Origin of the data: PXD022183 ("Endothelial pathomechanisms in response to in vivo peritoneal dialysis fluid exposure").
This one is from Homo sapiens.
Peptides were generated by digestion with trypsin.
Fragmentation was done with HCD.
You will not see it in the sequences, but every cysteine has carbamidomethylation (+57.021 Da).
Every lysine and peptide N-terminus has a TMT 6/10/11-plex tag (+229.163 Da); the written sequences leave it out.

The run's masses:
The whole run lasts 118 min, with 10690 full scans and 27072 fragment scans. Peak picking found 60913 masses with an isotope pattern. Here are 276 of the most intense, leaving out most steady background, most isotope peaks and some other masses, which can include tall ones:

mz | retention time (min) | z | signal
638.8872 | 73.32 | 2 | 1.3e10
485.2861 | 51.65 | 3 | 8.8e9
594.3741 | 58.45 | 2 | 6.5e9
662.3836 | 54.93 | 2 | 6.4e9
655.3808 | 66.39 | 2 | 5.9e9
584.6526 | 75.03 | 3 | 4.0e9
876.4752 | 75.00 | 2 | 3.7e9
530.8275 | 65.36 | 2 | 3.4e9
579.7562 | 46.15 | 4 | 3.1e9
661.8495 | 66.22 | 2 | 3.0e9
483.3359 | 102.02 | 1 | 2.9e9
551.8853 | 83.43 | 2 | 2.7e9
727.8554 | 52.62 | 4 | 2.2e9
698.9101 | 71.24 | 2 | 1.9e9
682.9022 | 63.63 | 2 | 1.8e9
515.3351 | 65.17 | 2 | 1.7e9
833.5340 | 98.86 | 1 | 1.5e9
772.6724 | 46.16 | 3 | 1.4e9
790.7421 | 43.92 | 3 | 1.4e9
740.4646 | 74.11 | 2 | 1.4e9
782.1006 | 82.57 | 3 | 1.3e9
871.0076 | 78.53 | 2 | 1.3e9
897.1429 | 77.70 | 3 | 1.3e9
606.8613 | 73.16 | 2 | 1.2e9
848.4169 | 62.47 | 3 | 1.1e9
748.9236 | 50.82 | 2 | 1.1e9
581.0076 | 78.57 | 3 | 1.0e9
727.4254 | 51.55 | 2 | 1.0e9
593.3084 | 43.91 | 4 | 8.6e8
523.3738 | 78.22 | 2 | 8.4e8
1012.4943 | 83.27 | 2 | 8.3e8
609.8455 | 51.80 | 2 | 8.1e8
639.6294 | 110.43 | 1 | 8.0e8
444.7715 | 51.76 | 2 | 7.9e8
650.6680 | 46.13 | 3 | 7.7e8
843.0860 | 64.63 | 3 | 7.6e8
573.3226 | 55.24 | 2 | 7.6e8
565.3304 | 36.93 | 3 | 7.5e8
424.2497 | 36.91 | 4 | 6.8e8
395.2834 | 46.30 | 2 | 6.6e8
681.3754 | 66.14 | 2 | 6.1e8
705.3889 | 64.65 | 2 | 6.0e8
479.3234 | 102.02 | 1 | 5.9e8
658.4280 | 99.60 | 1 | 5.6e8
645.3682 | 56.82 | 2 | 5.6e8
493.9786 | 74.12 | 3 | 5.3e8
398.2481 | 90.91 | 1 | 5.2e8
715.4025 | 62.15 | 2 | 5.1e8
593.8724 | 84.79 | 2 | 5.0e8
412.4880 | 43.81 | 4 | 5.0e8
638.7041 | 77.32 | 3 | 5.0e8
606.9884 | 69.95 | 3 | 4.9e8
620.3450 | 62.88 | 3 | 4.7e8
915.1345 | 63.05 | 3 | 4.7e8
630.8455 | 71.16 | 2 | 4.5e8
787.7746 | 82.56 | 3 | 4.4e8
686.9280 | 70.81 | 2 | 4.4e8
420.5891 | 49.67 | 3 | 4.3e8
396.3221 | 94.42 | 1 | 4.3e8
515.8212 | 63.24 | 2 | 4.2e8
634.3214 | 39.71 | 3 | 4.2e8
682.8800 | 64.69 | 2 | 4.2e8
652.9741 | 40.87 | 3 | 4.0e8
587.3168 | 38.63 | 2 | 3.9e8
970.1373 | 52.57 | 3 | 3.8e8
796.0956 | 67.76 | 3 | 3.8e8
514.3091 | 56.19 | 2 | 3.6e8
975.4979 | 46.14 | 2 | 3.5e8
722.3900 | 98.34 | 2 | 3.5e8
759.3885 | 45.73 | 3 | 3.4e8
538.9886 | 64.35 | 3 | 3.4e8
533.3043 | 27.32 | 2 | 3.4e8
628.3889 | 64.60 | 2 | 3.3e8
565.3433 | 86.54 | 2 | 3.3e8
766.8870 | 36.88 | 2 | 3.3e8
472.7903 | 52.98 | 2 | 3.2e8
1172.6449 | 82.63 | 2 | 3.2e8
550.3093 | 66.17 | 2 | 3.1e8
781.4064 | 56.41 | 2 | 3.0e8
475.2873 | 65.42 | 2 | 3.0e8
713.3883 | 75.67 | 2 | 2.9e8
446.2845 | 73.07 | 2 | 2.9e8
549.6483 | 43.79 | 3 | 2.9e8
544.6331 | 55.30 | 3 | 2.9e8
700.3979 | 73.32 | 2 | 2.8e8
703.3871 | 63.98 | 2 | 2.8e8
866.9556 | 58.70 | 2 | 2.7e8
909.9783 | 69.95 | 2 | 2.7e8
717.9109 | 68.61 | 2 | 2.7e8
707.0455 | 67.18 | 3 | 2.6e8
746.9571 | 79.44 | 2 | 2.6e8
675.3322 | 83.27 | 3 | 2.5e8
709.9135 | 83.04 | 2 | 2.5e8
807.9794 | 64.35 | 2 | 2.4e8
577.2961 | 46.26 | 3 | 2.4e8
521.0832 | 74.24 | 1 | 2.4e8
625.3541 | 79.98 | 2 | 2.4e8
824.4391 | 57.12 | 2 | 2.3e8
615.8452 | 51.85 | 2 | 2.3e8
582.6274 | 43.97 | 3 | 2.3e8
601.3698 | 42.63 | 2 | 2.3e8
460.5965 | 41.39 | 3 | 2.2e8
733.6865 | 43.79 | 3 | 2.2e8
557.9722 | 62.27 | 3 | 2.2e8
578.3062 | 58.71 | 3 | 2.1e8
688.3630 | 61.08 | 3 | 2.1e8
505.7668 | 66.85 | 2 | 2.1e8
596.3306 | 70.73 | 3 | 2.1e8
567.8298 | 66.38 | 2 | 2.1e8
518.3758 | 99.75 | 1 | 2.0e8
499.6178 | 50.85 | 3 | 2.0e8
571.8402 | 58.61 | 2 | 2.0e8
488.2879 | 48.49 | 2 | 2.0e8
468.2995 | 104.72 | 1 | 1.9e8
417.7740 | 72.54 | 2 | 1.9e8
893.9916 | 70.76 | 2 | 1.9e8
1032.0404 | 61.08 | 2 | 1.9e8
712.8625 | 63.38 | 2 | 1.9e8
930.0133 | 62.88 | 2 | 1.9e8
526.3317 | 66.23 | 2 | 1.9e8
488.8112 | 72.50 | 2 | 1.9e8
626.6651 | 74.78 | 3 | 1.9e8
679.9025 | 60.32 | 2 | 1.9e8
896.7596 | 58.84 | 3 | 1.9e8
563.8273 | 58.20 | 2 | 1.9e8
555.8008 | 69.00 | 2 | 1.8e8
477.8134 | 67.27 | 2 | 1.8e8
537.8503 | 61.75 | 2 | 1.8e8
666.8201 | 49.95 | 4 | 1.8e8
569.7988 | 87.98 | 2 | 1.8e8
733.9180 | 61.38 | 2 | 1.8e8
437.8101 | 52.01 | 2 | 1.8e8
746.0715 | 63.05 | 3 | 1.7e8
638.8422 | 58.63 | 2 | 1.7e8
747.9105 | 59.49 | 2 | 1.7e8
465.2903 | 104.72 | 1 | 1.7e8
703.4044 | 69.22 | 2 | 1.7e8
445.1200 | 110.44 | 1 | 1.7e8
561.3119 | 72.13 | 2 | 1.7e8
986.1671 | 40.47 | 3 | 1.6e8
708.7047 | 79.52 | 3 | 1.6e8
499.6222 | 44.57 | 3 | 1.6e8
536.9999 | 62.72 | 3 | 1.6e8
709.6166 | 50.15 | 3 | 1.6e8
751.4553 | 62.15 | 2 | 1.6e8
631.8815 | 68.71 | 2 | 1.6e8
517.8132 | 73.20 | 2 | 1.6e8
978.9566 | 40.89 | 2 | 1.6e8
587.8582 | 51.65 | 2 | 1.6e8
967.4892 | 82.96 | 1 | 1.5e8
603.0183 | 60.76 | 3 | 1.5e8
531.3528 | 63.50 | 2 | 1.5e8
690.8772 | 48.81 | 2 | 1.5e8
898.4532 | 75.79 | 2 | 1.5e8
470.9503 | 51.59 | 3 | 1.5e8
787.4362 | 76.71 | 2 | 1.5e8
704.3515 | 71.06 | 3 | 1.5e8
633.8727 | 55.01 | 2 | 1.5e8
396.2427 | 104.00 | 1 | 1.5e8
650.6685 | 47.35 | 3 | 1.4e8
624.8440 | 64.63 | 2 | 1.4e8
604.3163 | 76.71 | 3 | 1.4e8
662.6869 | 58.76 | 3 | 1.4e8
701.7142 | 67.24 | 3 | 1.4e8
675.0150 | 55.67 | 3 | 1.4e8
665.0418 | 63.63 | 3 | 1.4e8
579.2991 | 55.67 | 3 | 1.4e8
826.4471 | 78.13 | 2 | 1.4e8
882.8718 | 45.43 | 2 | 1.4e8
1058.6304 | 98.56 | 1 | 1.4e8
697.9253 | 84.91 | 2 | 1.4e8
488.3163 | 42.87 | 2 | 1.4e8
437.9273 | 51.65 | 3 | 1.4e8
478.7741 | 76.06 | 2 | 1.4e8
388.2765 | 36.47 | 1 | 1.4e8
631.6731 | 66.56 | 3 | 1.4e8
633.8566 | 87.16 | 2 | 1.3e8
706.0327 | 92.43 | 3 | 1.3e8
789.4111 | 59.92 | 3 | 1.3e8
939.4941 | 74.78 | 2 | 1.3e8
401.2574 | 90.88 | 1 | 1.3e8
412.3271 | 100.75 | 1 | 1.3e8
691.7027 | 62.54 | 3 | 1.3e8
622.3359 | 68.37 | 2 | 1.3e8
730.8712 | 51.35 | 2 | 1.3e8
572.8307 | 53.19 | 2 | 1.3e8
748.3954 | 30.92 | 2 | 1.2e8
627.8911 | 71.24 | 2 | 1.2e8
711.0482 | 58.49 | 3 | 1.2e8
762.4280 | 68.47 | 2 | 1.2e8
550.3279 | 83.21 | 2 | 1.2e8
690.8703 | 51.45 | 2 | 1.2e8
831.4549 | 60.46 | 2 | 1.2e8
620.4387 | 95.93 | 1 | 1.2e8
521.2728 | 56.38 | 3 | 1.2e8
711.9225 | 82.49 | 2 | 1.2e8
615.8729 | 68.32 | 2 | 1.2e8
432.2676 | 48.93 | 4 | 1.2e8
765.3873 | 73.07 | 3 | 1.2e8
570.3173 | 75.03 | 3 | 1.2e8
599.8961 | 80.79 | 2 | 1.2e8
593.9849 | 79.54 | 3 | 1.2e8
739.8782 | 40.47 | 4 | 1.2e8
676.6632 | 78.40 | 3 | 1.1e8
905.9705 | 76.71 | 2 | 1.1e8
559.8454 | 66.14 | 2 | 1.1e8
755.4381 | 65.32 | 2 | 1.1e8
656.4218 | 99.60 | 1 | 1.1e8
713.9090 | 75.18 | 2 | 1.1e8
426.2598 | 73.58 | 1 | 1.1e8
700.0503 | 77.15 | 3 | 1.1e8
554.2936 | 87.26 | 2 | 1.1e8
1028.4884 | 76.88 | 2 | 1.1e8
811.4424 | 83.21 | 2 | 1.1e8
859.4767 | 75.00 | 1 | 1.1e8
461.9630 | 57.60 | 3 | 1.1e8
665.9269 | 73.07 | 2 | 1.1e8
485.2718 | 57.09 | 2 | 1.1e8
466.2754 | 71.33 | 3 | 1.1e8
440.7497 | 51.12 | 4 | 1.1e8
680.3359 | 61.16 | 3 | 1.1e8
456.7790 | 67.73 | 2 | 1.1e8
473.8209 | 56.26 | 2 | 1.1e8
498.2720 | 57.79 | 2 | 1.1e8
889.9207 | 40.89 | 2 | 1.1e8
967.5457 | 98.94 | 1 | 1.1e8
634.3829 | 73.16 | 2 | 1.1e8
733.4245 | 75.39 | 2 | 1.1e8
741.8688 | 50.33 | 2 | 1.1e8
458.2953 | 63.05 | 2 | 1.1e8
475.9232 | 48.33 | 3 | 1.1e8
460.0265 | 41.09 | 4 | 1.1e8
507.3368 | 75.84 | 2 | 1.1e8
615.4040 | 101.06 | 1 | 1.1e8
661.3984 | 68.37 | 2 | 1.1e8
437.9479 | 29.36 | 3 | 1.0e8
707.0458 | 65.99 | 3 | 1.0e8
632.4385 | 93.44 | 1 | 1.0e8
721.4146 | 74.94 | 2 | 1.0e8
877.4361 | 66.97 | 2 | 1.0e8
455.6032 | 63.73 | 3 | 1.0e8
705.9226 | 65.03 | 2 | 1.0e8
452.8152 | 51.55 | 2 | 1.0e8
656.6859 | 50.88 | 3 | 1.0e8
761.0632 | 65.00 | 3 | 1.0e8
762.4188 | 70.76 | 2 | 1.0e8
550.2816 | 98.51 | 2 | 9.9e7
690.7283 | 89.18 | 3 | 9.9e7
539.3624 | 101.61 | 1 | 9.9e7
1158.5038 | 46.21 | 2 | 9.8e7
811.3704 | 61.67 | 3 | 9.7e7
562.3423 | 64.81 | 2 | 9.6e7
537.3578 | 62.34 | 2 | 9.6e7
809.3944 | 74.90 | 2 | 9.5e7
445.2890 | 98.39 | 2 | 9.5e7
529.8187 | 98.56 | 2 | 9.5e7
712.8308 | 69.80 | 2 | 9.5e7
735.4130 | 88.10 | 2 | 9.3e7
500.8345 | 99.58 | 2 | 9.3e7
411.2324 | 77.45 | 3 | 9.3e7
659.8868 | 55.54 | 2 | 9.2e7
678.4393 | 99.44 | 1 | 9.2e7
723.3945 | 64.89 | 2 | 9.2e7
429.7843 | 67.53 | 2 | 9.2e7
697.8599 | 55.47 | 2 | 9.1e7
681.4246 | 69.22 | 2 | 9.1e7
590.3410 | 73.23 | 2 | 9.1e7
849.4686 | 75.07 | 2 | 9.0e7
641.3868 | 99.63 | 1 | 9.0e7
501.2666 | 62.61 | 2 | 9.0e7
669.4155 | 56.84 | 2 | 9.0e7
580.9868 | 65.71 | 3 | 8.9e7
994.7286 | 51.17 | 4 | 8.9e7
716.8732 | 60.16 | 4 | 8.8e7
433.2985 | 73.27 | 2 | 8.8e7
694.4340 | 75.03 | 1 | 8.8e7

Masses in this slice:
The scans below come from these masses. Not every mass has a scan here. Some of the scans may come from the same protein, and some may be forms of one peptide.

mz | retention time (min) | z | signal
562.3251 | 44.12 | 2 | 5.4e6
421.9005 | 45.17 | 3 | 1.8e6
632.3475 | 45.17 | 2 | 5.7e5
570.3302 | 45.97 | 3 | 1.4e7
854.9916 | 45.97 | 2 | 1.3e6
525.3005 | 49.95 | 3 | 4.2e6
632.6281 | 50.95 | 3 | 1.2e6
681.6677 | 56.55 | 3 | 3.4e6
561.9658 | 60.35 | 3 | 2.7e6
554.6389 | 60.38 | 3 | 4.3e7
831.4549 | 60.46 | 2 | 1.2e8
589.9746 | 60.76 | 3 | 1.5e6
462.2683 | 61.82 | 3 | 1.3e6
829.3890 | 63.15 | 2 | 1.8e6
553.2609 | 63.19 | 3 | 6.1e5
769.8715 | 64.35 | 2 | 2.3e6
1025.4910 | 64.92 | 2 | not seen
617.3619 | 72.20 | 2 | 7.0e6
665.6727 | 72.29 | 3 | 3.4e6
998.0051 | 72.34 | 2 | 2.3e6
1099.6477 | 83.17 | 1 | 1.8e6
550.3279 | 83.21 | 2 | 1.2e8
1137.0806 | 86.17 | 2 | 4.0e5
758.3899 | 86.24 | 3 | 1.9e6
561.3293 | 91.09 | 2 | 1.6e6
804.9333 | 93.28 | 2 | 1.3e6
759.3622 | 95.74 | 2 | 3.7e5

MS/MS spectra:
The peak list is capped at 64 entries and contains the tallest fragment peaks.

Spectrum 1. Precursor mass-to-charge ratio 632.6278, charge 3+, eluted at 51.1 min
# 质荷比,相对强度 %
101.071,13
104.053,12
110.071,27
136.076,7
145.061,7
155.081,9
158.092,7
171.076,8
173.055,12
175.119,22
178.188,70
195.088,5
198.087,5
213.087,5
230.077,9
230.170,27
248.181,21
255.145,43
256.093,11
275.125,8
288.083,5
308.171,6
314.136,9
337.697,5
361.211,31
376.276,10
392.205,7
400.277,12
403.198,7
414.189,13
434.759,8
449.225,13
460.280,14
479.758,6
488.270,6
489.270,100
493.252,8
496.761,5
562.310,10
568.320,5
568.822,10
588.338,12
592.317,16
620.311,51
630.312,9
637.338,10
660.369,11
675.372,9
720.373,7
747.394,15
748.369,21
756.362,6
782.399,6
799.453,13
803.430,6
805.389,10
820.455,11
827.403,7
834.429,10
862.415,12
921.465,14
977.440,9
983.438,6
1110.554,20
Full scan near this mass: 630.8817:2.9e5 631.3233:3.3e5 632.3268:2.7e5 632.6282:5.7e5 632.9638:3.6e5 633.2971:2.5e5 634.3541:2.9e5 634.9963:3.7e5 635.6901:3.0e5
Peak identities:
- y2, 255.145
- y3, 392.205
- y4, 449.225
- y5, 562.310
- y8, 747.394
- b1, 361.211
- b2, 489.270
- b3, 620.311
- b4, 748.369
- b5, 805.389
- b6, 862.415
- b7, 977.440
- a3, 592.317
- a4, 720.373
- int GD-CO, 145.061
- int GD, 173.055
- int GH, 195.088
- int GGD, 230.077
- int HH, 275.125
- int DGD, 288.083
- int LGH, 308.171
- imm(Q), 101.071
- imm(M), 104.053
- imm(H), 110.071
- intact tag, 230.170
Leading candidate: MQMQGGDGDGGALGHHV
Certainty: 99%
From: Septin-2 (SEPTIN2, Q15019)

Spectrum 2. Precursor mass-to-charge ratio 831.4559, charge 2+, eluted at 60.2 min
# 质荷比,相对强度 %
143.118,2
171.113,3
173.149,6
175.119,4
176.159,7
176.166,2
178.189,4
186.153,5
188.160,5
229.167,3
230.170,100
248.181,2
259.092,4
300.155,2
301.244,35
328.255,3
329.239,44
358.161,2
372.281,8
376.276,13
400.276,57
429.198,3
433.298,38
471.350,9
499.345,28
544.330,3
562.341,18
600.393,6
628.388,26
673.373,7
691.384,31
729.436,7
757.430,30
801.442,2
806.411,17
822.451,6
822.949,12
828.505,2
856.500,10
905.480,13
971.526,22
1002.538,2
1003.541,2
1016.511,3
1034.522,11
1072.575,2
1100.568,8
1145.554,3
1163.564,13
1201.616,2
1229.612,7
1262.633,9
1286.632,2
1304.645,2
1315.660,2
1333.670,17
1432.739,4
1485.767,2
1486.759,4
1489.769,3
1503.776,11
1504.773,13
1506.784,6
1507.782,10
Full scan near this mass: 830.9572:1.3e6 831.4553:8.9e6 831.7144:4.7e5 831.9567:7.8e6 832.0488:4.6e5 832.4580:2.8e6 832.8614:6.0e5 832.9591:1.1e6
Peak identities:
- y1, 376.276
- y2, 433.298
- y3, 562.341
- y4, 691.384
- y5, 806.411
- y6, 905.480
- y7, 1034.522
- y8, 1163.564
- y9, 1262.633
- y10, 1333.670
- b1, 329.239
- b2, 400.276
- b3, 499.345
- b4, 628.388
- b5, 757.430
- b6, 856.500
- b7, 971.526
- b8, 1100.568
- b9, 1229.612
- b10, 1286.632
- y3-H2O, 544.330
- y4-H2O, 673.373
- y7-H2O, 1016.511
- y8-H2O, 1145.554
- y10-H2O, 1315.660
- a1, 301.244
- a2, 372.281
- a3, 471.350
- a4, 600.393
- a5, 729.436
- a6, 828.505
- a8, 1072.575
- a9, 1201.616
- prec-H2O++, 822.451
- prec-NH3++, 822.949
- int AV-CO, 143.118
- int AV, 171.113
- int EE, 259.092
- int AVE, 300.155
- int VEE, 358.161
- int AVEE, 429.198
- intact tag, 230.170
Leading candidate: VAVEEVDEEGK
Certainty: 99%
From: Prelamin-A/C (LMNA, P02545)

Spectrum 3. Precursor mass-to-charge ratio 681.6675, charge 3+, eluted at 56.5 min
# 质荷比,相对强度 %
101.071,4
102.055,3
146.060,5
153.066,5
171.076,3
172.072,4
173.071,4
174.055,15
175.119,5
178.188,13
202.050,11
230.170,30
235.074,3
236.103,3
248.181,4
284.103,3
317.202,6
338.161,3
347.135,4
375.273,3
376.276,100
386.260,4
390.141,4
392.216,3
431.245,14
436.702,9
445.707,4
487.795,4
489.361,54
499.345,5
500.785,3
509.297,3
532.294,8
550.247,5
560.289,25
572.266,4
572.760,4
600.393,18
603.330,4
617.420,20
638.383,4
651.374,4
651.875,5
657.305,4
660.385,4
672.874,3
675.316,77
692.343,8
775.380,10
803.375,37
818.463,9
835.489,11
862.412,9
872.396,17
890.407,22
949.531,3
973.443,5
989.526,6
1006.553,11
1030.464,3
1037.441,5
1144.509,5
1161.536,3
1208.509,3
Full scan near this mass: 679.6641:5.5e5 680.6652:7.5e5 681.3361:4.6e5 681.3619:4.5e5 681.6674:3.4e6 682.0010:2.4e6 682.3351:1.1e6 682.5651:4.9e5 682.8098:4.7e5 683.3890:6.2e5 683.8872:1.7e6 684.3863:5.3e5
Peak identities:
- y1, 376.276
- y2, 489.361
- y3, 617.420
- y4, 835.489
- y5, 949.531
- y6, 1006.553
- b1, 317.202
- b2, 431.245
- b3, 560.289
- b4, 675.316
- b5, 803.375
- b6, 890.407
- b7, 1037.441
- b9, 1208.509
- y3-NH3, 600.393
- y4-NH3, 818.463
- y6-NH3, 989.526
- b4-H2O, 657.305
- b6-H2O, 872.396
- b7-CH4SO, 973.443
- b8-CH4SO, 1030.464
- b9-CH4SO, 1144.509
- a3, 532.294
- a5, 775.380
- a6, 862.412
- int GN, 172.072
- int SM(+15.99), 235.074
- int W(+31.99)Q, 347.135
- int GNW(+31.99), 390.141
- imm(Q), 101.071
- imm(E), 102.055
- intact tag, 230.170
Leading candidate: SNEDQSM(+15.99)GNW(+31.99)QIK
Certainty: 90%
From: Prelamin-A/C (LMNA, P02545)

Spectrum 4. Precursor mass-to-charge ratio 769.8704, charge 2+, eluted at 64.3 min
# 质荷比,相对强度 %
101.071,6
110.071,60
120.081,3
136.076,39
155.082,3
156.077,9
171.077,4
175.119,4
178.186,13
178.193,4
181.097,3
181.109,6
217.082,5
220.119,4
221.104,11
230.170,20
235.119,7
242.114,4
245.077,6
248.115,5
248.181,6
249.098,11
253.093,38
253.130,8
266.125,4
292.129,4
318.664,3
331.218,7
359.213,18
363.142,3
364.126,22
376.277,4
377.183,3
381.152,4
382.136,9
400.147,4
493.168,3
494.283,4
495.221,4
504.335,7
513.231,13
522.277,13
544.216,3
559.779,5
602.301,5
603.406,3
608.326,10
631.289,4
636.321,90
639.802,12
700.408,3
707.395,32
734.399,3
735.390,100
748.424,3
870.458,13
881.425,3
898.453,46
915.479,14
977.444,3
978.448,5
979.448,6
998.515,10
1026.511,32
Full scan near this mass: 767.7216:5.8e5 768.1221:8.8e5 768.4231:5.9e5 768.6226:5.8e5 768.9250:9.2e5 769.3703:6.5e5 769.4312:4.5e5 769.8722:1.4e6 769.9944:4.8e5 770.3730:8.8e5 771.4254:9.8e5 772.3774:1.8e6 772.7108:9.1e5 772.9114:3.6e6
Peak identities:
- y4, 513.231
- b1, 359.213
- b2, 522.277
- b3, 636.321
- b4, 735.390
- b5, 898.453
- b6, 1026.511
- b8++, 639.802
- y4-H2O, 495.221
- b5-NH3, 881.425
- b8-NH3++, 631.289
- a1, 331.218
- a2, 494.283
- a3, 608.326
- a4, 707.395
- a5, 870.458
- a6, 998.515
- int DE-CO, 217.082
- int DE, 245.077
- int HD, 253.093
- int QH, 266.125
- int YQ, 292.129
- int HDE-H2O, 364.126
- int YNV, 377.183
- int QHD, 381.152
- int HDE, 382.136
- int YQHD, 544.216
- imm(Q), 101.071
- imm(H), 110.071
- imm(Y), 136.076
- intact tag, 230.170
Leading candidate: EYNVYQHDEL
Certainty: 98%
From: Peptidyl-prolyl cis-trans isomerase FKBP7 (FKBP7, Q9Y680)

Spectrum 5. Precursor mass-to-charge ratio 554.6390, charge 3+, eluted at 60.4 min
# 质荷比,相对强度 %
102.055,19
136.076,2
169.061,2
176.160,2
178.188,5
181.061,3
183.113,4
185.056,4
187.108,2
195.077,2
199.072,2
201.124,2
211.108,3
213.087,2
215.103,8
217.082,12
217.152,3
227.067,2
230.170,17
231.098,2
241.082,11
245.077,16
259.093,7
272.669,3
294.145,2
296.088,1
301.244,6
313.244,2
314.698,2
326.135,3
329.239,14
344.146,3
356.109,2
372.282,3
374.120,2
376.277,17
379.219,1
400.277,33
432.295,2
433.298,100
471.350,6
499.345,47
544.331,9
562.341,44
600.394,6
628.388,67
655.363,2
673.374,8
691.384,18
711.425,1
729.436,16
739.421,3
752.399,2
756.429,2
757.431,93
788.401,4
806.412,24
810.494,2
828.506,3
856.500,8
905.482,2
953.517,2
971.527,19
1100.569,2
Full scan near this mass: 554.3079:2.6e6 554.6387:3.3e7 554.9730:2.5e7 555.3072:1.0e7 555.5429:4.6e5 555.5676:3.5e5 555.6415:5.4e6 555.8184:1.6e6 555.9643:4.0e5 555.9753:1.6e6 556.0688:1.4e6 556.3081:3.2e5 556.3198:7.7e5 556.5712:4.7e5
Same neutral mass as scan 2, at another charge and at about the same time. The peaks in common include scan 2's b7, b8, y1, y2, y3, y4, y5 and y6.
Peak identities:
- y1, 376.277
- y2, 433.298
- y2++, 217.152
- y3, 562.341
- y4, 691.384
- y5, 806.412
- y6, 905.482
- b1, 329.239
- b2, 400.277
- b3, 499.345
- b4, 628.388
- b5, 757.431
- b6, 856.500
- b7, 971.527
- b8, 1100.569
- y3-H2O, 544.331
- y3-H2O++, 272.669
- y4-H2O, 673.374
- y5-H2O, 788.401
- b5-H2O, 739.421
- b7-H2O, 953.517
- a1, 301.244
- a2, 372.282
- a3, 471.350
- a4, 600.394
- a5, 729.436
- a6, 828.506
- int VD-CO, 187.108
- int VD, 215.103
- int DE-CO, 217.082
- int DE-H2O, 227.067
- int EE-CO, 231.098
- int EE-H2O, 241.082
- int DE, 245.077
- int EE, 259.093
- int EVD-H2O, 326.135
- int EVD, 344.146
- int DEE-H2O, 356.109
- int DEE, 374.120
- imm(E), 102.055
- intact tag, 230.170
Leading candidate: VAVEEVDEEGK
Certainty: 99%
From: Prelamin-A/C (LMNA, P02545)

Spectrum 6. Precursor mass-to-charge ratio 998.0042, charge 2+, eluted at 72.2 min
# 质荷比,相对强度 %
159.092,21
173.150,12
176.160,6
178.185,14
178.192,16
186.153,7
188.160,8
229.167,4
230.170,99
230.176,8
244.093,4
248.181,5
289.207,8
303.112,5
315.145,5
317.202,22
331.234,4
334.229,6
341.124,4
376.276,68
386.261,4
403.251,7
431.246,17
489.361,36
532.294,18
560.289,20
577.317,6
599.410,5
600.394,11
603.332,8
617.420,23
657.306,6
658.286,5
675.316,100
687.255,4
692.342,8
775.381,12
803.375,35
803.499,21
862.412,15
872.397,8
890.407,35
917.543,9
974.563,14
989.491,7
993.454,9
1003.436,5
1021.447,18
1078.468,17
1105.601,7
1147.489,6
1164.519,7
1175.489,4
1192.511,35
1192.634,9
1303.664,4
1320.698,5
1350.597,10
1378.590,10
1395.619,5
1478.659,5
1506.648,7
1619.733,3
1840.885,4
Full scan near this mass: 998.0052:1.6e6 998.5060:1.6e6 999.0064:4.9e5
Compared with scan 3, the neutral mass is about 47.99 Da lighter. Shared peaks include that scan's b2, b3, b4, b5, b6, y1, y2 and y3.
Peak identities:
- y1, 376.276
- y2, 489.361
- y3, 617.420
- y4, 803.499
- y5, 917.543
- y6, 974.563
- y7, 1105.601
- y8, 1192.634
- y9, 1320.698
- b1, 317.202
- b2, 431.246
- b3, 560.289
- b4, 675.316
- b5, 803.375
- b6, 890.407
- b7, 1021.447
- b8, 1078.468
- b9, 1192.511
- b10, 1378.590
- b11, 1506.648
- b12, 1619.733
- y3-H2O, 599.410
- y3-NH3, 600.394
- y9-NH3, 1303.664
- b4-H2O, 657.306
- b4-NH3, 658.286
- b6-H2O, 872.397
- b7-H2O, 1003.436
- b9-NH3, 1175.489
- a1, 289.207
- a2, 403.251
- a3, 532.294
- a5, 775.381
- a6, 862.412
- a7, 993.454
- a9, 1164.519
- a10, 1350.597
- a11, 1478.659
- prec-NH3++, 989.491
- int NE, 244.093
- int MGN, 303.112
- int WQ, 315.145
- imm(W), 159.092
- intact tag, 230.170
Leading candidate: SNEDQSMGNWQIK
Certainty: 99%
From: Prelamin-A/C (LMNA, P02545)

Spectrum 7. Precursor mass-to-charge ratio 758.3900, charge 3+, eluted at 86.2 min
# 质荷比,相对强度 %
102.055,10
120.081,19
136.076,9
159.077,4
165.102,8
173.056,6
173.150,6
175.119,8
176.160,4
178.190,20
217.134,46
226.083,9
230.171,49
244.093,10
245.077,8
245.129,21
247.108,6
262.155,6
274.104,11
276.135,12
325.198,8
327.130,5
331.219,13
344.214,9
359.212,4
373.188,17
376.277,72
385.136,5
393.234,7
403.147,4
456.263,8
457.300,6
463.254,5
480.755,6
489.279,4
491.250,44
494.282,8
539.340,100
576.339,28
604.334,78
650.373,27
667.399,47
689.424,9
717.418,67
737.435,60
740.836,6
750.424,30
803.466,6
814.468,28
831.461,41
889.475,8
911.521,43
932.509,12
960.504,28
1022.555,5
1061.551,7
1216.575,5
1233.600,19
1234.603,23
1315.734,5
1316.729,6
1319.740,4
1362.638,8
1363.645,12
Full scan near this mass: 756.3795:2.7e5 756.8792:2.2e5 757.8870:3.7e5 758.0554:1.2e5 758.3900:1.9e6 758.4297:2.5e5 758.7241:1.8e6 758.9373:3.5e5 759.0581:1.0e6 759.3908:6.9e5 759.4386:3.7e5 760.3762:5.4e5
Peak identities:
- y1, 376.277
- y2, 539.340
- y3, 667.399
- y4, 814.468
- y5, 911.521
- y5++, 456.263
- b1, 331.219
- b2, 491.250
- b3, 604.334
- b4, 717.418
- b5, 831.461
- b6, 960.504
- b7, 1061.551
- b9, 1233.600
- b10, 1362.638
- y3-NH3, 650.373
- y6-H2O, 1022.555
- b9-NH3, 1216.575
- a2, 463.254
- a3, 576.339
- a4, 689.424
- a5, 803.466
- a6, 932.509
- int TG, 159.077
- int GD, 173.056
- int PF-CO, 217.134
- int NE-H2O, 226.083
- int NE, 244.093
- int DE, 245.077
- int PF, 245.129
- int TGD, 274.104
- int FQ, 276.135
- int PFQ, 373.188
- int ETGD, 403.147
- imm(E), 102.055
- imm(F), 120.081
- imm(Y), 136.076
- intact tag, 230.171
- b9 isotope, 1234.603
- b10 isotope, 1363.645
Leading candidate: TCLLNETGDEPFQYK
Certainty: 99%
From: Glutamine synthetase (GLUL, P15104)

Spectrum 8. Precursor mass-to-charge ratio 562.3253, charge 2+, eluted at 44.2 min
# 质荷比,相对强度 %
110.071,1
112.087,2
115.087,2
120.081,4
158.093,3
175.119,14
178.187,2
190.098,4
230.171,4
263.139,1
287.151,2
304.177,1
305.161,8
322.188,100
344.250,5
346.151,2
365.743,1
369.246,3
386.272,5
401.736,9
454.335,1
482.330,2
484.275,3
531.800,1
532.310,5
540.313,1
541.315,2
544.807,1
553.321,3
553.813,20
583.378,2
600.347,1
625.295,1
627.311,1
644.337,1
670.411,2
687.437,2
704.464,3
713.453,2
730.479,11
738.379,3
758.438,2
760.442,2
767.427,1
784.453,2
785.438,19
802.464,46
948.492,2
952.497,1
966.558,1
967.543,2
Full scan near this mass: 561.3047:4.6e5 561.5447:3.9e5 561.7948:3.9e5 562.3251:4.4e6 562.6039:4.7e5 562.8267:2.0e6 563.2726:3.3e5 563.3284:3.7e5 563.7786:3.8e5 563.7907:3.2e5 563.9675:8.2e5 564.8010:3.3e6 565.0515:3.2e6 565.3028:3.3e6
Peak identities:
- y1, 175.119
- y2, 322.188
- y5, 625.295
- y6, 738.379
- b1, 386.272
- b4, 687.437
- b5, 802.464
- b5++, 401.736
- y1-NH3, 158.093
- y2-H2O, 304.177
- y2-NH3, 305.161
- b2-NH3, 482.330
- b3-NH3, 583.378
- b4-NH3, 670.411
- b5-H2O, 784.453
- b5-NH3, 785.438
- prec-H2O++, 553.321
- prec-NH3++, 553.813
- imm(R-NH3), 112.087
- imm(F), 120.081
- intact tag, 230.171
Leading candidate: RITSDFR
Certainty: 98%
From: Integrin beta-1 (ITGB1, P05556)

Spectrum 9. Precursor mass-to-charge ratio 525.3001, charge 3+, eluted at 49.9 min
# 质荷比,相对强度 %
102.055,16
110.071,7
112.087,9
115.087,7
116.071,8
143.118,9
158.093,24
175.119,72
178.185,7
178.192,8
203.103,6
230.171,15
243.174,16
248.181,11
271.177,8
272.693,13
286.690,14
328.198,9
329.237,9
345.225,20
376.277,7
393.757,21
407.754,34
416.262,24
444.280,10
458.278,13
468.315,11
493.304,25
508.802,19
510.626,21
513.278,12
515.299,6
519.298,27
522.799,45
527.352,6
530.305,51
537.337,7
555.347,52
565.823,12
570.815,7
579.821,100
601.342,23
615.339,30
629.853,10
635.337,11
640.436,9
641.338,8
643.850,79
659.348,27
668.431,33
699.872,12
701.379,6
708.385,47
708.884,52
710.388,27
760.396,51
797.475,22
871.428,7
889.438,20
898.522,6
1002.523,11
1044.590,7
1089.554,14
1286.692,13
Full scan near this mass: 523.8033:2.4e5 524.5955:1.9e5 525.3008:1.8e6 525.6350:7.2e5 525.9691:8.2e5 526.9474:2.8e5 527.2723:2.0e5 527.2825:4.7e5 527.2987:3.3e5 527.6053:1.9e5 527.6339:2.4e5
Peak identities:
- y1, 175.119
- y3, 345.225
- y4, 416.262
- y5, 530.305
- y6, 659.348
- y7, 760.396
- y8, 889.438
- y9, 1002.523
- y10, 1089.554
- b1, 329.237
- b2++, 243.174
- b3++, 286.690
- b5++, 407.754
- b6++, 458.278
- b7, 1044.590
- b7++, 522.799
- b8++, 579.821
- b9++, 615.339
- b10, 1286.692
- b10++, 643.850
- y1-NH3, 158.093
- y2-NH3, 271.177
- y3-NH3, 328.198
- y5-NH3, 513.278
- y6-H2O, 641.338
- y8-H2O, 871.428
- b2-NH3, 468.315
- b3-NH3, 555.347
- b4-NH3, 668.431
- b5-NH3, 797.475
- b6-NH3, 898.522
- b8-H2O++, 570.815
- b10-NH3++, 635.337
- prec-H2O+++, 519.298
- imm(E), 102.055
- imm(R-NH3), 112.087
- intact tag, 230.171
Leading candidate: VRSLETENAGLR
Certainty: 99%
From: Prelamin-A/C (LMNA, P02545)

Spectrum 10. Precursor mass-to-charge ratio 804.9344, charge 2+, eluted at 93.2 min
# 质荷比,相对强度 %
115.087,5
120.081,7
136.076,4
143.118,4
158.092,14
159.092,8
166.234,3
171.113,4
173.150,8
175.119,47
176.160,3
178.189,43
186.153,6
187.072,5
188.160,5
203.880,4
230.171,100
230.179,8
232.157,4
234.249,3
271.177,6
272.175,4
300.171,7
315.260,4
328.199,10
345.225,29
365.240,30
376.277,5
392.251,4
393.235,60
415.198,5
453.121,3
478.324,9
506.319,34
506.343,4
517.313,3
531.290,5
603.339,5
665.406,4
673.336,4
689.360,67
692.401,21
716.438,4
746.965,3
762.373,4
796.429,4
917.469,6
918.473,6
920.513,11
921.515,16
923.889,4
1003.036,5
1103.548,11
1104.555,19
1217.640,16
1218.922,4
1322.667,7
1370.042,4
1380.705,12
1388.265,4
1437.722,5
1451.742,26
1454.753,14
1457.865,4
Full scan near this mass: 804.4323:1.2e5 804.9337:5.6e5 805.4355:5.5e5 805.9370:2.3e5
Peak identities:
- y1, 175.119
- y3, 345.225
- y5, 531.290
- y7, 689.360
- y9, 917.469
- y10, 1103.548
- b1, 393.235
- b2, 506.319
- b3, 692.401
- b5, 920.513
- y1-NH3, 158.092
- y2-NH3, 271.177
- y3-NH3, 328.199
- a1, 365.240
- a2, 478.324
- prec-NH3++, 796.429
- int GL-CO, 143.118
- int GL, 171.113
- int GE, 187.072
- int IW-CO, 272.175
- int IW, 300.171
- int WID, 415.198
- imm(Y), 136.076
- imm(W), 159.092
- intact tag, 230.171
- y9 isotope, 918.473
Leading candidate: YIWIDGTGEGLR
Certainty: 99%
From: Glutamine synthetase (GLUL, P15104)

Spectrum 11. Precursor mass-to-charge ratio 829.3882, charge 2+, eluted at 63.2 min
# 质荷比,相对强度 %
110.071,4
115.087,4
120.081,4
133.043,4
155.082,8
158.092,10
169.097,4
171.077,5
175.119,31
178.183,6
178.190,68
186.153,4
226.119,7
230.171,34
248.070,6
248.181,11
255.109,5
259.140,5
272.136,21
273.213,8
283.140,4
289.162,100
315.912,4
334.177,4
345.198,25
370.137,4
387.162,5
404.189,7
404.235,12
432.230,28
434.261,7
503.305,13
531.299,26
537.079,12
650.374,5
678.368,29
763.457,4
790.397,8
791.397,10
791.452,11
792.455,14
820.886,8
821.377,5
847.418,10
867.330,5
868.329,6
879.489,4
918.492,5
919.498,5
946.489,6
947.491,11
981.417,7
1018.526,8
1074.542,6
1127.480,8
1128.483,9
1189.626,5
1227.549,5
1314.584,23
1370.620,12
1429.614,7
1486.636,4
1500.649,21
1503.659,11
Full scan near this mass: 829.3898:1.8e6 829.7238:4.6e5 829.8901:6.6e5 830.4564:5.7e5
Peak identities:
- y1, 175.119
- y2, 289.162
- y3, 404.189
- y7, 867.330
- y9, 1127.480
- b1, 345.198
- b2, 432.230
- b3, 531.299
- b4, 678.368
- b5, 791.452
- y1-NH3, 158.092
- y2-NH3, 272.136
- y3-NH3, 387.162
- a2, 404.235
- a3, 503.305
- a4, 650.374
- a5, 763.457
- int SC, 248.070
- int SVF, 334.177
- imm(F), 120.081
- imm(C(cam)), 133.043
- intact tag, 230.171
- y9 isotope, 1128.483
Leading candidate: DSVFLSCSEDNR
Certainty: 99%
From: Methylosome protein WDR77 (WDR77, Q9BQA1)

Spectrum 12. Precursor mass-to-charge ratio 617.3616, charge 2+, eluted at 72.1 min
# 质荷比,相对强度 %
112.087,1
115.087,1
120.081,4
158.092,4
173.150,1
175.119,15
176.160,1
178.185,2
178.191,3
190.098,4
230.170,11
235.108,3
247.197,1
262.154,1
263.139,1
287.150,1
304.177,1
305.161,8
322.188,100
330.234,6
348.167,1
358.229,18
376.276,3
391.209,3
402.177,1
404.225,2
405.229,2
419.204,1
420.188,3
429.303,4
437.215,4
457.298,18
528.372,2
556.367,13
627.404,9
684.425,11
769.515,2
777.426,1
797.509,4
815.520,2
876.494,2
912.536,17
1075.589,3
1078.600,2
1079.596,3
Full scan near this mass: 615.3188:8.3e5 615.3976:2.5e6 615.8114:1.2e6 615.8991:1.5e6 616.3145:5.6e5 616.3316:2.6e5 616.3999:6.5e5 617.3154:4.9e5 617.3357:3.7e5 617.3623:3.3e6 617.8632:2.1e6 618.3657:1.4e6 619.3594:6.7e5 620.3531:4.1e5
Peak identities:
- y1, 175.119
- y2, 322.188
- y3, 437.215
- y7, 777.426
- y8, 876.494
- b1, 358.229
- b2, 457.298
- b3, 556.367
- b4, 627.404
- b5, 684.425
- b6, 797.509
- b7, 912.536
- y1-NH3, 158.092
- y2-H2O, 304.177
- y2-NH3, 305.161
- y3-H2O, 419.204
- y3-NH3, 420.188
- a1, 330.234
- a2, 429.303
- a3, 528.372
- a6, 769.515
- imm(R-NH3), 112.087
- imm(F), 120.081
- intact tag, 230.170
Leading candidate: QVVAGLN(+0.98)FR
Certainty: 99%
From: Kininogen-1 (KNG1, P01042)

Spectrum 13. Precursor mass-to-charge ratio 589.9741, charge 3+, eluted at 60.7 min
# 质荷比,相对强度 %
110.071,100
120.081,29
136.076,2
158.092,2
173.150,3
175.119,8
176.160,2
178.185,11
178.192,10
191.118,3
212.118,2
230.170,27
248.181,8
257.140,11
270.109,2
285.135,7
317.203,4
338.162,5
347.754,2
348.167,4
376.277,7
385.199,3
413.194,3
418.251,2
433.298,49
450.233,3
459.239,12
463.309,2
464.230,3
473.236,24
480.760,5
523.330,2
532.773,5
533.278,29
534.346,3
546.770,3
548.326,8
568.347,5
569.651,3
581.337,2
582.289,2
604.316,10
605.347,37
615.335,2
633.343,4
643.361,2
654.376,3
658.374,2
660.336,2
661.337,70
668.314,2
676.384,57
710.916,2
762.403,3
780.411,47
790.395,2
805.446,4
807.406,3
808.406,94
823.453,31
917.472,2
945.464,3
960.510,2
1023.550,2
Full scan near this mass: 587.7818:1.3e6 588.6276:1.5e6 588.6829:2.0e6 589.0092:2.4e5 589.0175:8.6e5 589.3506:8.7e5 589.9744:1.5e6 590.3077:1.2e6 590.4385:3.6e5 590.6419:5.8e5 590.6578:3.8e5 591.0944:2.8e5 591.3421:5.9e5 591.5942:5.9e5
Peak identities:
- y1, 376.277
- y2, 433.298
- y3, 548.326
- y4, 605.347
- y5, 676.384
- y6, 823.453
- y7, 960.510
- y7++, 480.760
- b1, 317.203
- b2, 418.251
- b3, 533.278
- b4, 604.316
- b5, 661.337
- b6, 808.406
- b7, 945.464
- b7++, 473.236
- b8++, 546.770
- b9++, 582.289
- b11++, 668.314
- y5-H2O, 658.374
- y6-H2O, 805.446
- b6-H2O, 790.395
- b7-H2O++, 464.230
- a5, 633.343
- a6, 780.411
- a7, 917.472
- int FH-CO, 257.140
- int FH, 285.135
- int AGFH, 413.194
- imm(H), 110.071
- imm(F), 120.081
- intact tag, 230.170
Leading candidate: STDAGFHFAGDGK
Certainty: 99%
From: Integrin beta-1 (ITGB1, P05556)

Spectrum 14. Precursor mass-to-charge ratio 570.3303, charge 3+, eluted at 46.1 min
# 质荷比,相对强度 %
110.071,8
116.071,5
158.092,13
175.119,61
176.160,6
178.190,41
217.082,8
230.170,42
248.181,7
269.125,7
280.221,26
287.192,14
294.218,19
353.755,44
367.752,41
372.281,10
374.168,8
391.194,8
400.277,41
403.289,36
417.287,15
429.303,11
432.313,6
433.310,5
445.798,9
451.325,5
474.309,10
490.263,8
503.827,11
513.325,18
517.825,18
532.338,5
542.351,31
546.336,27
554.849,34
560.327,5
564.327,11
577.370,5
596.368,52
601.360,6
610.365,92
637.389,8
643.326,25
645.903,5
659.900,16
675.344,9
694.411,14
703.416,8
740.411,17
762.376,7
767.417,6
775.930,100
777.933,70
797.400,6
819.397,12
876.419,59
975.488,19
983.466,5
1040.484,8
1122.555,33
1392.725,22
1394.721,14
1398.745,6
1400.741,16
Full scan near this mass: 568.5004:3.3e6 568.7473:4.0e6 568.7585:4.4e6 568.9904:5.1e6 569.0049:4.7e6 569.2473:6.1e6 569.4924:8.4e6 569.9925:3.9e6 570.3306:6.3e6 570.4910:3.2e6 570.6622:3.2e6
Peak identities:
- y1, 175.119
- y3, 391.194
- y4, 490.263
- y6, 675.344
- y7, 762.376
- y8, 819.397
- y9, 876.419
- y10, 975.488
- y11, 1122.555
- b1++, 294.218
- b2++, 367.752
- b3++, 417.287
- b4++, 445.798
- b5++, 474.309
- b6++, 517.825
- b7++, 546.336
- b8++, 610.365
- b9++, 659.900
- b10++, 703.416
- y1-NH3, 158.092
- y3-NH3, 374.168
- b8-H2O++, 601.360
- b10-H2O++, 694.411
- prec-H2O+++, 564.327
- intact tag, 230.170
Leading candidate: KFVGGSGQVSER
Certainty: 99%
From: Amine oxidase [flavin-containing] A (MAOA, P21397) (or a close relative)

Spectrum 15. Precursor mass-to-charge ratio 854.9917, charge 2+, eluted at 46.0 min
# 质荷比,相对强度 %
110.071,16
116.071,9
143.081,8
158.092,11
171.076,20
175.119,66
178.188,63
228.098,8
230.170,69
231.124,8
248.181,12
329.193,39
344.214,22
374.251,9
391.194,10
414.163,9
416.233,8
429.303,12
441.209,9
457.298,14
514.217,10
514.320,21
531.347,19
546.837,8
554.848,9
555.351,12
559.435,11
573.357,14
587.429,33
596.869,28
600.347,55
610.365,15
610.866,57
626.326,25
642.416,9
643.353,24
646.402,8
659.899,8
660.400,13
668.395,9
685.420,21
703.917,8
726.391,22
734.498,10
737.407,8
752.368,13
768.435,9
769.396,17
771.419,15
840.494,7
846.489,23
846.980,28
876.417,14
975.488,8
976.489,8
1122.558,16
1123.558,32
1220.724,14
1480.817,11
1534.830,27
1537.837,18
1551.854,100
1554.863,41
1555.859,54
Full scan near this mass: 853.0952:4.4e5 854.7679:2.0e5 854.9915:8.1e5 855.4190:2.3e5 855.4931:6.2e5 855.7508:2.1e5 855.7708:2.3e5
Same neutral mass as scan 14, at another charge and at about the same time. Shared peaks include scan 14's b8++, b9++, y1, y3, y9, y10 and y11.
Peak identities:
- y1, 175.119
- y3, 391.194
- y9, 876.417
- y10, 975.488
- y11, 1122.558
- b1, 587.429
- b2, 734.498
- b8++, 610.365
- b9++, 659.899
- y1-NH3, 158.092
- a1, 559.435
- intact tag, 230.170
- y10 isotope, 976.489
Leading candidate: KFVGGSGQVSER
Certainty: 99%
From: Amine oxidase [flavin-containing] A (MAOA, P21397) (or a close relative)

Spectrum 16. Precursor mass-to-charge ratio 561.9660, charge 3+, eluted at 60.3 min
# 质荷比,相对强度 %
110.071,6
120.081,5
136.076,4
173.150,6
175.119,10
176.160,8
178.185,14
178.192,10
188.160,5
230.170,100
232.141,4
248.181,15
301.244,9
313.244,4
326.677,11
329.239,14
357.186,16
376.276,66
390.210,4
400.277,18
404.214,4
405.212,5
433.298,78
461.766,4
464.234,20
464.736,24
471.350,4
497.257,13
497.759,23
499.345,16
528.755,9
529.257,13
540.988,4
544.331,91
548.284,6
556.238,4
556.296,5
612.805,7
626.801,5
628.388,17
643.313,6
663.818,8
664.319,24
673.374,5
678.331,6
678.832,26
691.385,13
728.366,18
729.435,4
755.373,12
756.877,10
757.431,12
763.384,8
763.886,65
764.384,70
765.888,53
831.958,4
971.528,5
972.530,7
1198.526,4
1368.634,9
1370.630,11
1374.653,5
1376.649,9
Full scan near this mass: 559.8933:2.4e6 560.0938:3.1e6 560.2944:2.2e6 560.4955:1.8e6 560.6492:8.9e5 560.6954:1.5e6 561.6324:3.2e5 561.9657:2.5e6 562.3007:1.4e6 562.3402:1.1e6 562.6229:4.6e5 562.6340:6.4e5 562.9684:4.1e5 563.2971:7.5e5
Against scan 2, this peptide measures about 21.98 Da heavier. Shared peaks include that scan's b1, b2, b3, b4, b5, y1, y2 and y4.
Peak identities:
- y1, 376.276
- y2, 433.298
- y4, 691.385
- y6++, 464.234
- y7++, 528.755
- y10++, 678.331
- b1, 329.239
- b2, 400.277
- b3, 499.345
- b4, 628.388
- b5, 757.431
- y3-H2O, 544.331
- y4-H2O, 673.374
- a1, 301.244
- a3, 471.350
- a5, 729.435
- prec-NH3+++, 556.296
- intact tag, 230.170
Leading candidate: VAVEEVDEEGK + a sodium ion in place of a proton (+21.982 Da) (site open)
Certainty: 90%
From: Prelamin-A/C (LMNA, P02545)

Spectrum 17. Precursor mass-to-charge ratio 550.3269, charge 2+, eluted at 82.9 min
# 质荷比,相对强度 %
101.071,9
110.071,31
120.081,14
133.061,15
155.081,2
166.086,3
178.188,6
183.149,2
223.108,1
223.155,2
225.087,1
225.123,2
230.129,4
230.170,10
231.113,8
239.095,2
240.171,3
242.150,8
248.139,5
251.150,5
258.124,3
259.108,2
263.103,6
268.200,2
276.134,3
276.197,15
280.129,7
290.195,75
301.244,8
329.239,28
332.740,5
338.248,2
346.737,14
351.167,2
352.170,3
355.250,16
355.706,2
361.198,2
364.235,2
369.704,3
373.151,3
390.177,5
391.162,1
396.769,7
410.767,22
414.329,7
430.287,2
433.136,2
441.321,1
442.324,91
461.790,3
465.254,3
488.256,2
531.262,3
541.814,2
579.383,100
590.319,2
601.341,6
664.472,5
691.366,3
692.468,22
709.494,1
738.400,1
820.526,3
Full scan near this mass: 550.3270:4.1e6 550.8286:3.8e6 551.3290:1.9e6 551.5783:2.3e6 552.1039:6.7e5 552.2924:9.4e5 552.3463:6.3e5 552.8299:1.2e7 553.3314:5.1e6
Peak identities:
- y1, 133.061
- y2, 280.129
- b1, 329.239
- b2, 442.324
- b3, 579.383
- b4, 692.468
- b4++, 346.737
- b5, 820.526
- b5++, 410.767
- y2-NH3, 263.103
- y3-H2O, 390.177
- y3-NH3, 391.162
- a1, 301.244
- a2, 414.329
- a4, 664.472
- prec-NH3++, 541.814
- int IH-CO, 223.155
- int LQ, 242.150
- int QF-CO, 248.139
- int IH, 251.150
- int QF, 276.134
- int IHL, 364.235
- imm(Q), 101.071
- imm(H), 110.071
- imm(F), 120.081
- intact tag, 230.170
Leading candidate: VIHLQFN
Certainty: 98%
From: Mimecan (OGN, P20774)

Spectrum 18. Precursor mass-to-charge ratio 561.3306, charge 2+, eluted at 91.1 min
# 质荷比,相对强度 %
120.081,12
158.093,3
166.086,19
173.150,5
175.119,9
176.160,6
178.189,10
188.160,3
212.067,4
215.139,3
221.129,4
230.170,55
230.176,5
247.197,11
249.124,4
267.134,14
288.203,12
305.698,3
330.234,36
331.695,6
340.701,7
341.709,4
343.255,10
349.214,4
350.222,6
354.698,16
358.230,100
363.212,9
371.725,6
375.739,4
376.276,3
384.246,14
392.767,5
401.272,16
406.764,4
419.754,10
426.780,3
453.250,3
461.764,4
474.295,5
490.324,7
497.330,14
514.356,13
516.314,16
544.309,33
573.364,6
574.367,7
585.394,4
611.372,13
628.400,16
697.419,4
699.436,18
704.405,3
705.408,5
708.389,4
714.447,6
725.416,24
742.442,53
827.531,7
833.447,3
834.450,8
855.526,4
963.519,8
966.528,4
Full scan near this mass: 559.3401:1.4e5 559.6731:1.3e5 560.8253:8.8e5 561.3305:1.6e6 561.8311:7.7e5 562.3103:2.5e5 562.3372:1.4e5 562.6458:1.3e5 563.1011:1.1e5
Peak identities: no ion series assigned
Leading candidate: no confident match

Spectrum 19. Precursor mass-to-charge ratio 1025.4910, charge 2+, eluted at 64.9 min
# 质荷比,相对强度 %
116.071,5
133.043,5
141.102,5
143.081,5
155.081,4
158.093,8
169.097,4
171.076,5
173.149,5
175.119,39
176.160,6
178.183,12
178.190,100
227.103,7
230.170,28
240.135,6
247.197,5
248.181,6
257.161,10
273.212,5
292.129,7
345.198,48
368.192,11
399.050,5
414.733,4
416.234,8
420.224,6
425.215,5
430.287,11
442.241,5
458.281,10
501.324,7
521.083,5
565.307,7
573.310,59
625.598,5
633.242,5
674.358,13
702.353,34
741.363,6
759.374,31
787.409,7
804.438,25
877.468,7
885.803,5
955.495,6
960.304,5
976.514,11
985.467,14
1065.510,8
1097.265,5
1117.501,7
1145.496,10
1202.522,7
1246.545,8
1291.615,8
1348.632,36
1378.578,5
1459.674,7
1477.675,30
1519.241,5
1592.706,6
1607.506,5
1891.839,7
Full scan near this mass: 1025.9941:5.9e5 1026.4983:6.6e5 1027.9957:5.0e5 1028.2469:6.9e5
Peak identities:
- y1, 175.119
- y4, 565.307
- y7, 804.438
- y9, 1065.510
- y11, 1291.615
- y12, 1348.632
- y13, 1477.675
- y14, 1592.706
- b1, 345.198
- b2, 458.281
- b3, 573.310
- b4, 702.353
- b5, 759.374
- b7, 985.467
- b8, 1145.496
- b9, 1246.545
- y1-NH3, 158.093
- y2-NH3, 257.161
- y3-NH3, 420.224
- y7-NH3, 787.409
- y13-H2O, 1459.674
- b5-H2O, 741.363
- a2, 430.287
- a4, 674.358
- a8, 1117.501
- int PA-CO, 141.102
- int AA, 143.081
- int GP, 155.081
- int PA, 169.097
- int PE, 227.103
- int PAA, 240.135
- int QY, 292.129
- int PAAQ, 368.192
- imm(C(cam)), 133.043
- intact tag, 230.170
Leading candidate: DLDEGPECTPAAQYVR
Certainty: 99%
From: Desmocollin-3 (DSC3, Q14574), a common contaminant

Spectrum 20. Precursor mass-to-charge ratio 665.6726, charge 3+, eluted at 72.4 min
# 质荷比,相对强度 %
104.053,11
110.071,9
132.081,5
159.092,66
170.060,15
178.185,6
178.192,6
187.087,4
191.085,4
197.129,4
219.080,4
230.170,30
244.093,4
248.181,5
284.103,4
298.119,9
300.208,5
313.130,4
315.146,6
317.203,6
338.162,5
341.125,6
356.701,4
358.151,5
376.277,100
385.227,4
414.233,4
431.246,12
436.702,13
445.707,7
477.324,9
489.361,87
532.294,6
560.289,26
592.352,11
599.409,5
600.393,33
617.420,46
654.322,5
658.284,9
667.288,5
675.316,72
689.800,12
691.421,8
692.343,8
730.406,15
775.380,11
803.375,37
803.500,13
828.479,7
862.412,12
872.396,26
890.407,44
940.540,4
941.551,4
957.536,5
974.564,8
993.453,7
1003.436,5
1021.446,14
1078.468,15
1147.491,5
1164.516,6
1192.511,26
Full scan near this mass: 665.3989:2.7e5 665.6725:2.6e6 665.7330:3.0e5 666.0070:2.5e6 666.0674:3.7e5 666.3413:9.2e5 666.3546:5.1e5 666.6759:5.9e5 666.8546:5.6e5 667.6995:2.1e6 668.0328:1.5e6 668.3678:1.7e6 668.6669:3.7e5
Same neutral mass as scan 6, at another charge and at about the same time. Shared peaks include that scan's b7, b8, b9, y1, y2, y3, y4 and y6.
Peak identities:
- y1, 376.277
- y2, 489.361
- y3, 617.420
- y4, 803.500
- y6, 974.564
- b1, 317.203
- b2, 431.246
- b3, 560.289
- b4, 675.316
- b5, 803.375
- b6, 890.407
- b7, 1021.446
- b8, 1078.468
- b9, 1192.511
- y3-H2O, 599.409
- y3-NH3, 600.393
- y6-NH3, 957.536
- b4-NH3, 658.284
- b6-H2O, 872.396
- b7-H2O, 1003.436
- a3, 532.294
- a5, 775.380
- a6, 862.412
- a7, 993.453
- a9, 1164.516
- int SM-CO, 191.085
- int SM, 219.080
- int NE, 244.093
- int WQ, 315.146
- int GNW, 358.151
- imm(M), 104.053
- imm(W), 159.092
- intact tag, 230.170
Leading candidate: SNEDQSMGNWQIK
Certainty: 99%
From: Prelamin-A/C (LMNA, P02545)

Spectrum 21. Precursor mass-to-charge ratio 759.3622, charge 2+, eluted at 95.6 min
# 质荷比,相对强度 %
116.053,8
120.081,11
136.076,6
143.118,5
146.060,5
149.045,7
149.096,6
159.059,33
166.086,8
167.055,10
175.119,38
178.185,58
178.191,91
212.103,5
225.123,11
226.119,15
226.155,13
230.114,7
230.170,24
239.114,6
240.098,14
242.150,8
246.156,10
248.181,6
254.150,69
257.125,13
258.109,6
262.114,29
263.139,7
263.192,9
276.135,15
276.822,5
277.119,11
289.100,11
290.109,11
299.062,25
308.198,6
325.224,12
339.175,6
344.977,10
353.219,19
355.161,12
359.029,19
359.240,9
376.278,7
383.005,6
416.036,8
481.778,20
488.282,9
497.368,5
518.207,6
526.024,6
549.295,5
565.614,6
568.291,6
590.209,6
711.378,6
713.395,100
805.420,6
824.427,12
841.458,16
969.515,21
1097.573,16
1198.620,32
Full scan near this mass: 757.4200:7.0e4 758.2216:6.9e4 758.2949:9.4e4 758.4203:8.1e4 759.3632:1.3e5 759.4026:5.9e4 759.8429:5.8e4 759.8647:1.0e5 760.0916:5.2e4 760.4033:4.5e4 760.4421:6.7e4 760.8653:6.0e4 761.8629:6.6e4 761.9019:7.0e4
Peak identities: no ion series assigned
Leading candidate: unassigned

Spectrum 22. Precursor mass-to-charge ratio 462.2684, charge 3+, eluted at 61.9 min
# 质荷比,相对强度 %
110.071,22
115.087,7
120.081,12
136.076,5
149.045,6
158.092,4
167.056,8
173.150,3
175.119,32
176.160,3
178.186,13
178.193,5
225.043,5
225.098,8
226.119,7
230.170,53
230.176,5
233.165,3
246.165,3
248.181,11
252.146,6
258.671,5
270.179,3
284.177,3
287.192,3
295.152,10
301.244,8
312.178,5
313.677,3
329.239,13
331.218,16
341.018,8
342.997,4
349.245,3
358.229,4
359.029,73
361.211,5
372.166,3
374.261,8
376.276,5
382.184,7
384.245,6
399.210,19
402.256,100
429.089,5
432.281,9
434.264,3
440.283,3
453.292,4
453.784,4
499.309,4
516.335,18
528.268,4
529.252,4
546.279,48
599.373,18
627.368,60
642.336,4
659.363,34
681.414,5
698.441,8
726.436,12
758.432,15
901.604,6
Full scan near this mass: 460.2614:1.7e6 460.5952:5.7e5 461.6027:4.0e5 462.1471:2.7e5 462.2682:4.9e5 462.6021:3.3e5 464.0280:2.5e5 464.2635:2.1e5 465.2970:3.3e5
Peak identities:
- y1, 175.119
- y2, 312.178
- y3, 399.210
- y4, 546.279
- y5, 659.363
- y6, 758.432
- b1, 331.218
- b2, 402.256
- b3, 499.309
- b4, 627.368
- b5, 726.436
- y1-NH3, 158.092
- y2-NH3, 295.152
- y3-NH3, 382.184
- y4-H2O, 528.268
- y4-NH3, 529.252
- y5-NH3, 642.336
- b2-H2O, 384.245
- a2, 374.261
- a4, 599.373
- a5, 698.441
- int SH, 225.098
- int PQ, 226.119
- int FSH, 372.166
- imm(H), 110.071
- imm(F), 120.081
- intact tag, 230.170
Leading candidate: TAPQVLFSHR
Certainty: 99%
From: Actin-related protein 2/3 complex subunit 2 (ARPC2, O15144)

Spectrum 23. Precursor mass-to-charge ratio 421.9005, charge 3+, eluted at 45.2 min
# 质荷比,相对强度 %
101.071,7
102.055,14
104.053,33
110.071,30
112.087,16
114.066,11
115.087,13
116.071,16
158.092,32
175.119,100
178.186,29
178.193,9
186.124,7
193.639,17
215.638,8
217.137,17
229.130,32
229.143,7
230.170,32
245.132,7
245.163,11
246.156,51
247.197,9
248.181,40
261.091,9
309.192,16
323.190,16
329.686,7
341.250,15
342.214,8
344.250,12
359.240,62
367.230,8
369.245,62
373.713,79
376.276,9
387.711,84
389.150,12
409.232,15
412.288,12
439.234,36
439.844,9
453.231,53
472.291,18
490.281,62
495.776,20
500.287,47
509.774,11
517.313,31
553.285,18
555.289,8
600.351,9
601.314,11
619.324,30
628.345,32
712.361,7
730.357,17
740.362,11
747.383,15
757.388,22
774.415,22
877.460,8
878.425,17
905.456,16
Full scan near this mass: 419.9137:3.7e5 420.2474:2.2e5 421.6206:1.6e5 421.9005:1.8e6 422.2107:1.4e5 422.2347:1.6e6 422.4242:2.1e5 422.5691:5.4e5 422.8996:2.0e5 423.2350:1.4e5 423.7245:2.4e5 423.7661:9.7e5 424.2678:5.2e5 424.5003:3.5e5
Peak identities:
- y1, 175.119
- y2, 246.156
- y3, 359.240
- y4, 490.281
- y5, 619.324
- y6, 747.383
- y7, 878.425
- b1++, 193.639
- b2, 517.313
- b3++, 323.190
- b4, 774.415
- b4++, 387.711
- b5, 905.456
- b5++, 453.231
- b6++, 509.774
- y1-NH3, 158.092
- y2-NH3, 229.130
- y3-NH3, 342.214
- y5-H2O, 601.314
- y6-NH3, 730.357
- b2-NH3, 500.287
- b3-NH3, 628.345
- b4-NH3, 757.388
- a5, 877.460
- int MI-CO, 217.137
- int MI, 245.132
- int EM, 261.091
- int MQE, 389.150
- imm(Q), 101.071
- imm(E), 102.055
- imm(M), 104.053
- imm(R-NH3), 112.087
- intact tag, 230.170
Leading candidate: RMQEMIAR
Certainty: 99%
From: Septin-2 (SEPTIN2, Q15019)

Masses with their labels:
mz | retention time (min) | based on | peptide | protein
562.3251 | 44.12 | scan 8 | RITSDFR | ITGB1
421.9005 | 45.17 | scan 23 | RMQEMIAR | SEPTIN2
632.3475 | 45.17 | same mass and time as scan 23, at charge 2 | RMQEMIAR | SEPTIN2
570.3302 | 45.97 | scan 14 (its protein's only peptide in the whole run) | KFVGGSGQVSER | MAOA (or a close relative) (rests on one peptide)
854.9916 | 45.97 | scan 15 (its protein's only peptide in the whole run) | KFVGGSGQVSER | MAOA (or a close relative) (rests on one peptide)
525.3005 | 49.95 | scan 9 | VRSLETENAGLR | LMNA
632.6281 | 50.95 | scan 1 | MQMQGGDGDGGALGHHV | SEPTIN2
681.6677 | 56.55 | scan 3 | SNEDQSM(+15.99)GNW(+31.99)QIK | LMNA
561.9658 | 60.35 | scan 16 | VAVEEVDEEGK with a sodium ion in place of a proton (+21.982 Da) (unlocalised) | LMNA
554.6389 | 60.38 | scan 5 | VAVEEVDEEGK | LMNA
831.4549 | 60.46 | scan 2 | VAVEEVDEEGK | LMNA
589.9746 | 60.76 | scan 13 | STDAGFHFAGDGK | ITGB1
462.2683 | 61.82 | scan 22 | TAPQVLFSHR | ARPC2
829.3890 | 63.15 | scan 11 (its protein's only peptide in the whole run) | DSVFLSCSEDNR | WDR77 (rests on one peptide)
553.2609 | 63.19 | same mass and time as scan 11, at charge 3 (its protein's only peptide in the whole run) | DSVFLSCSEDNR | WDR77 (rests on one peptide)
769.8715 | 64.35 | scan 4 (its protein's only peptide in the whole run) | EYNVYQHDEL | FKBP7 (rests on one peptide)
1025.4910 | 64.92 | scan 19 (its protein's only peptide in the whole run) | DLDEGPECTPAAQYVR | DSC3, a contaminant (rests on one peptide)
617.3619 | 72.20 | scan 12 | QVVAGLN(+0.98)FR | KNG1
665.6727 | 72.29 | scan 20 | SNEDQSMGNWQIK | LMNA
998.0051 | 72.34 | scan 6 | SNEDQSMGNWQIK | LMNA
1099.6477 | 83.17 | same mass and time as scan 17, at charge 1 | VIHLQFN | OGN
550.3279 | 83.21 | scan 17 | VIHLQFN | OGN
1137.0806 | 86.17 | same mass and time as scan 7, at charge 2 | TCLLNETGDEPFQYK | GLUL
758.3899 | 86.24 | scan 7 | TCLLNETGDEPFQYK | GLUL
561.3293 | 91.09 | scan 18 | unlabelled | -
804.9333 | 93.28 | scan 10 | YIWIDGTGEGLR | GLUL
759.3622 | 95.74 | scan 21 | unlabelled | -

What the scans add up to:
- Scans 1 and 23: 2 peptides of Septin-2 (SEPTIN2, Q15019). These scans cover residues 331-338 and 345-361 of its 361 residues.
- Scans 2, 3, 5, 6, 9, 16 and 20: 3 peptides of Prelamin-A/C (LMNA, P02545). These scans cover residues 49-60, 440-450 and 458-470 of its 664 residues.
- Scans 7 and 10: 2 peptides of Glutamine synthetase (GLUL, P15104). These scans cover residues 30-41 and 358-372 of its 373 residues.
- Scans 8 and 13: 2 peptides of Integrin beta-1 (ITGB1, P05556). These scans cover residues 175-181 and 277-289 of its 798 residues.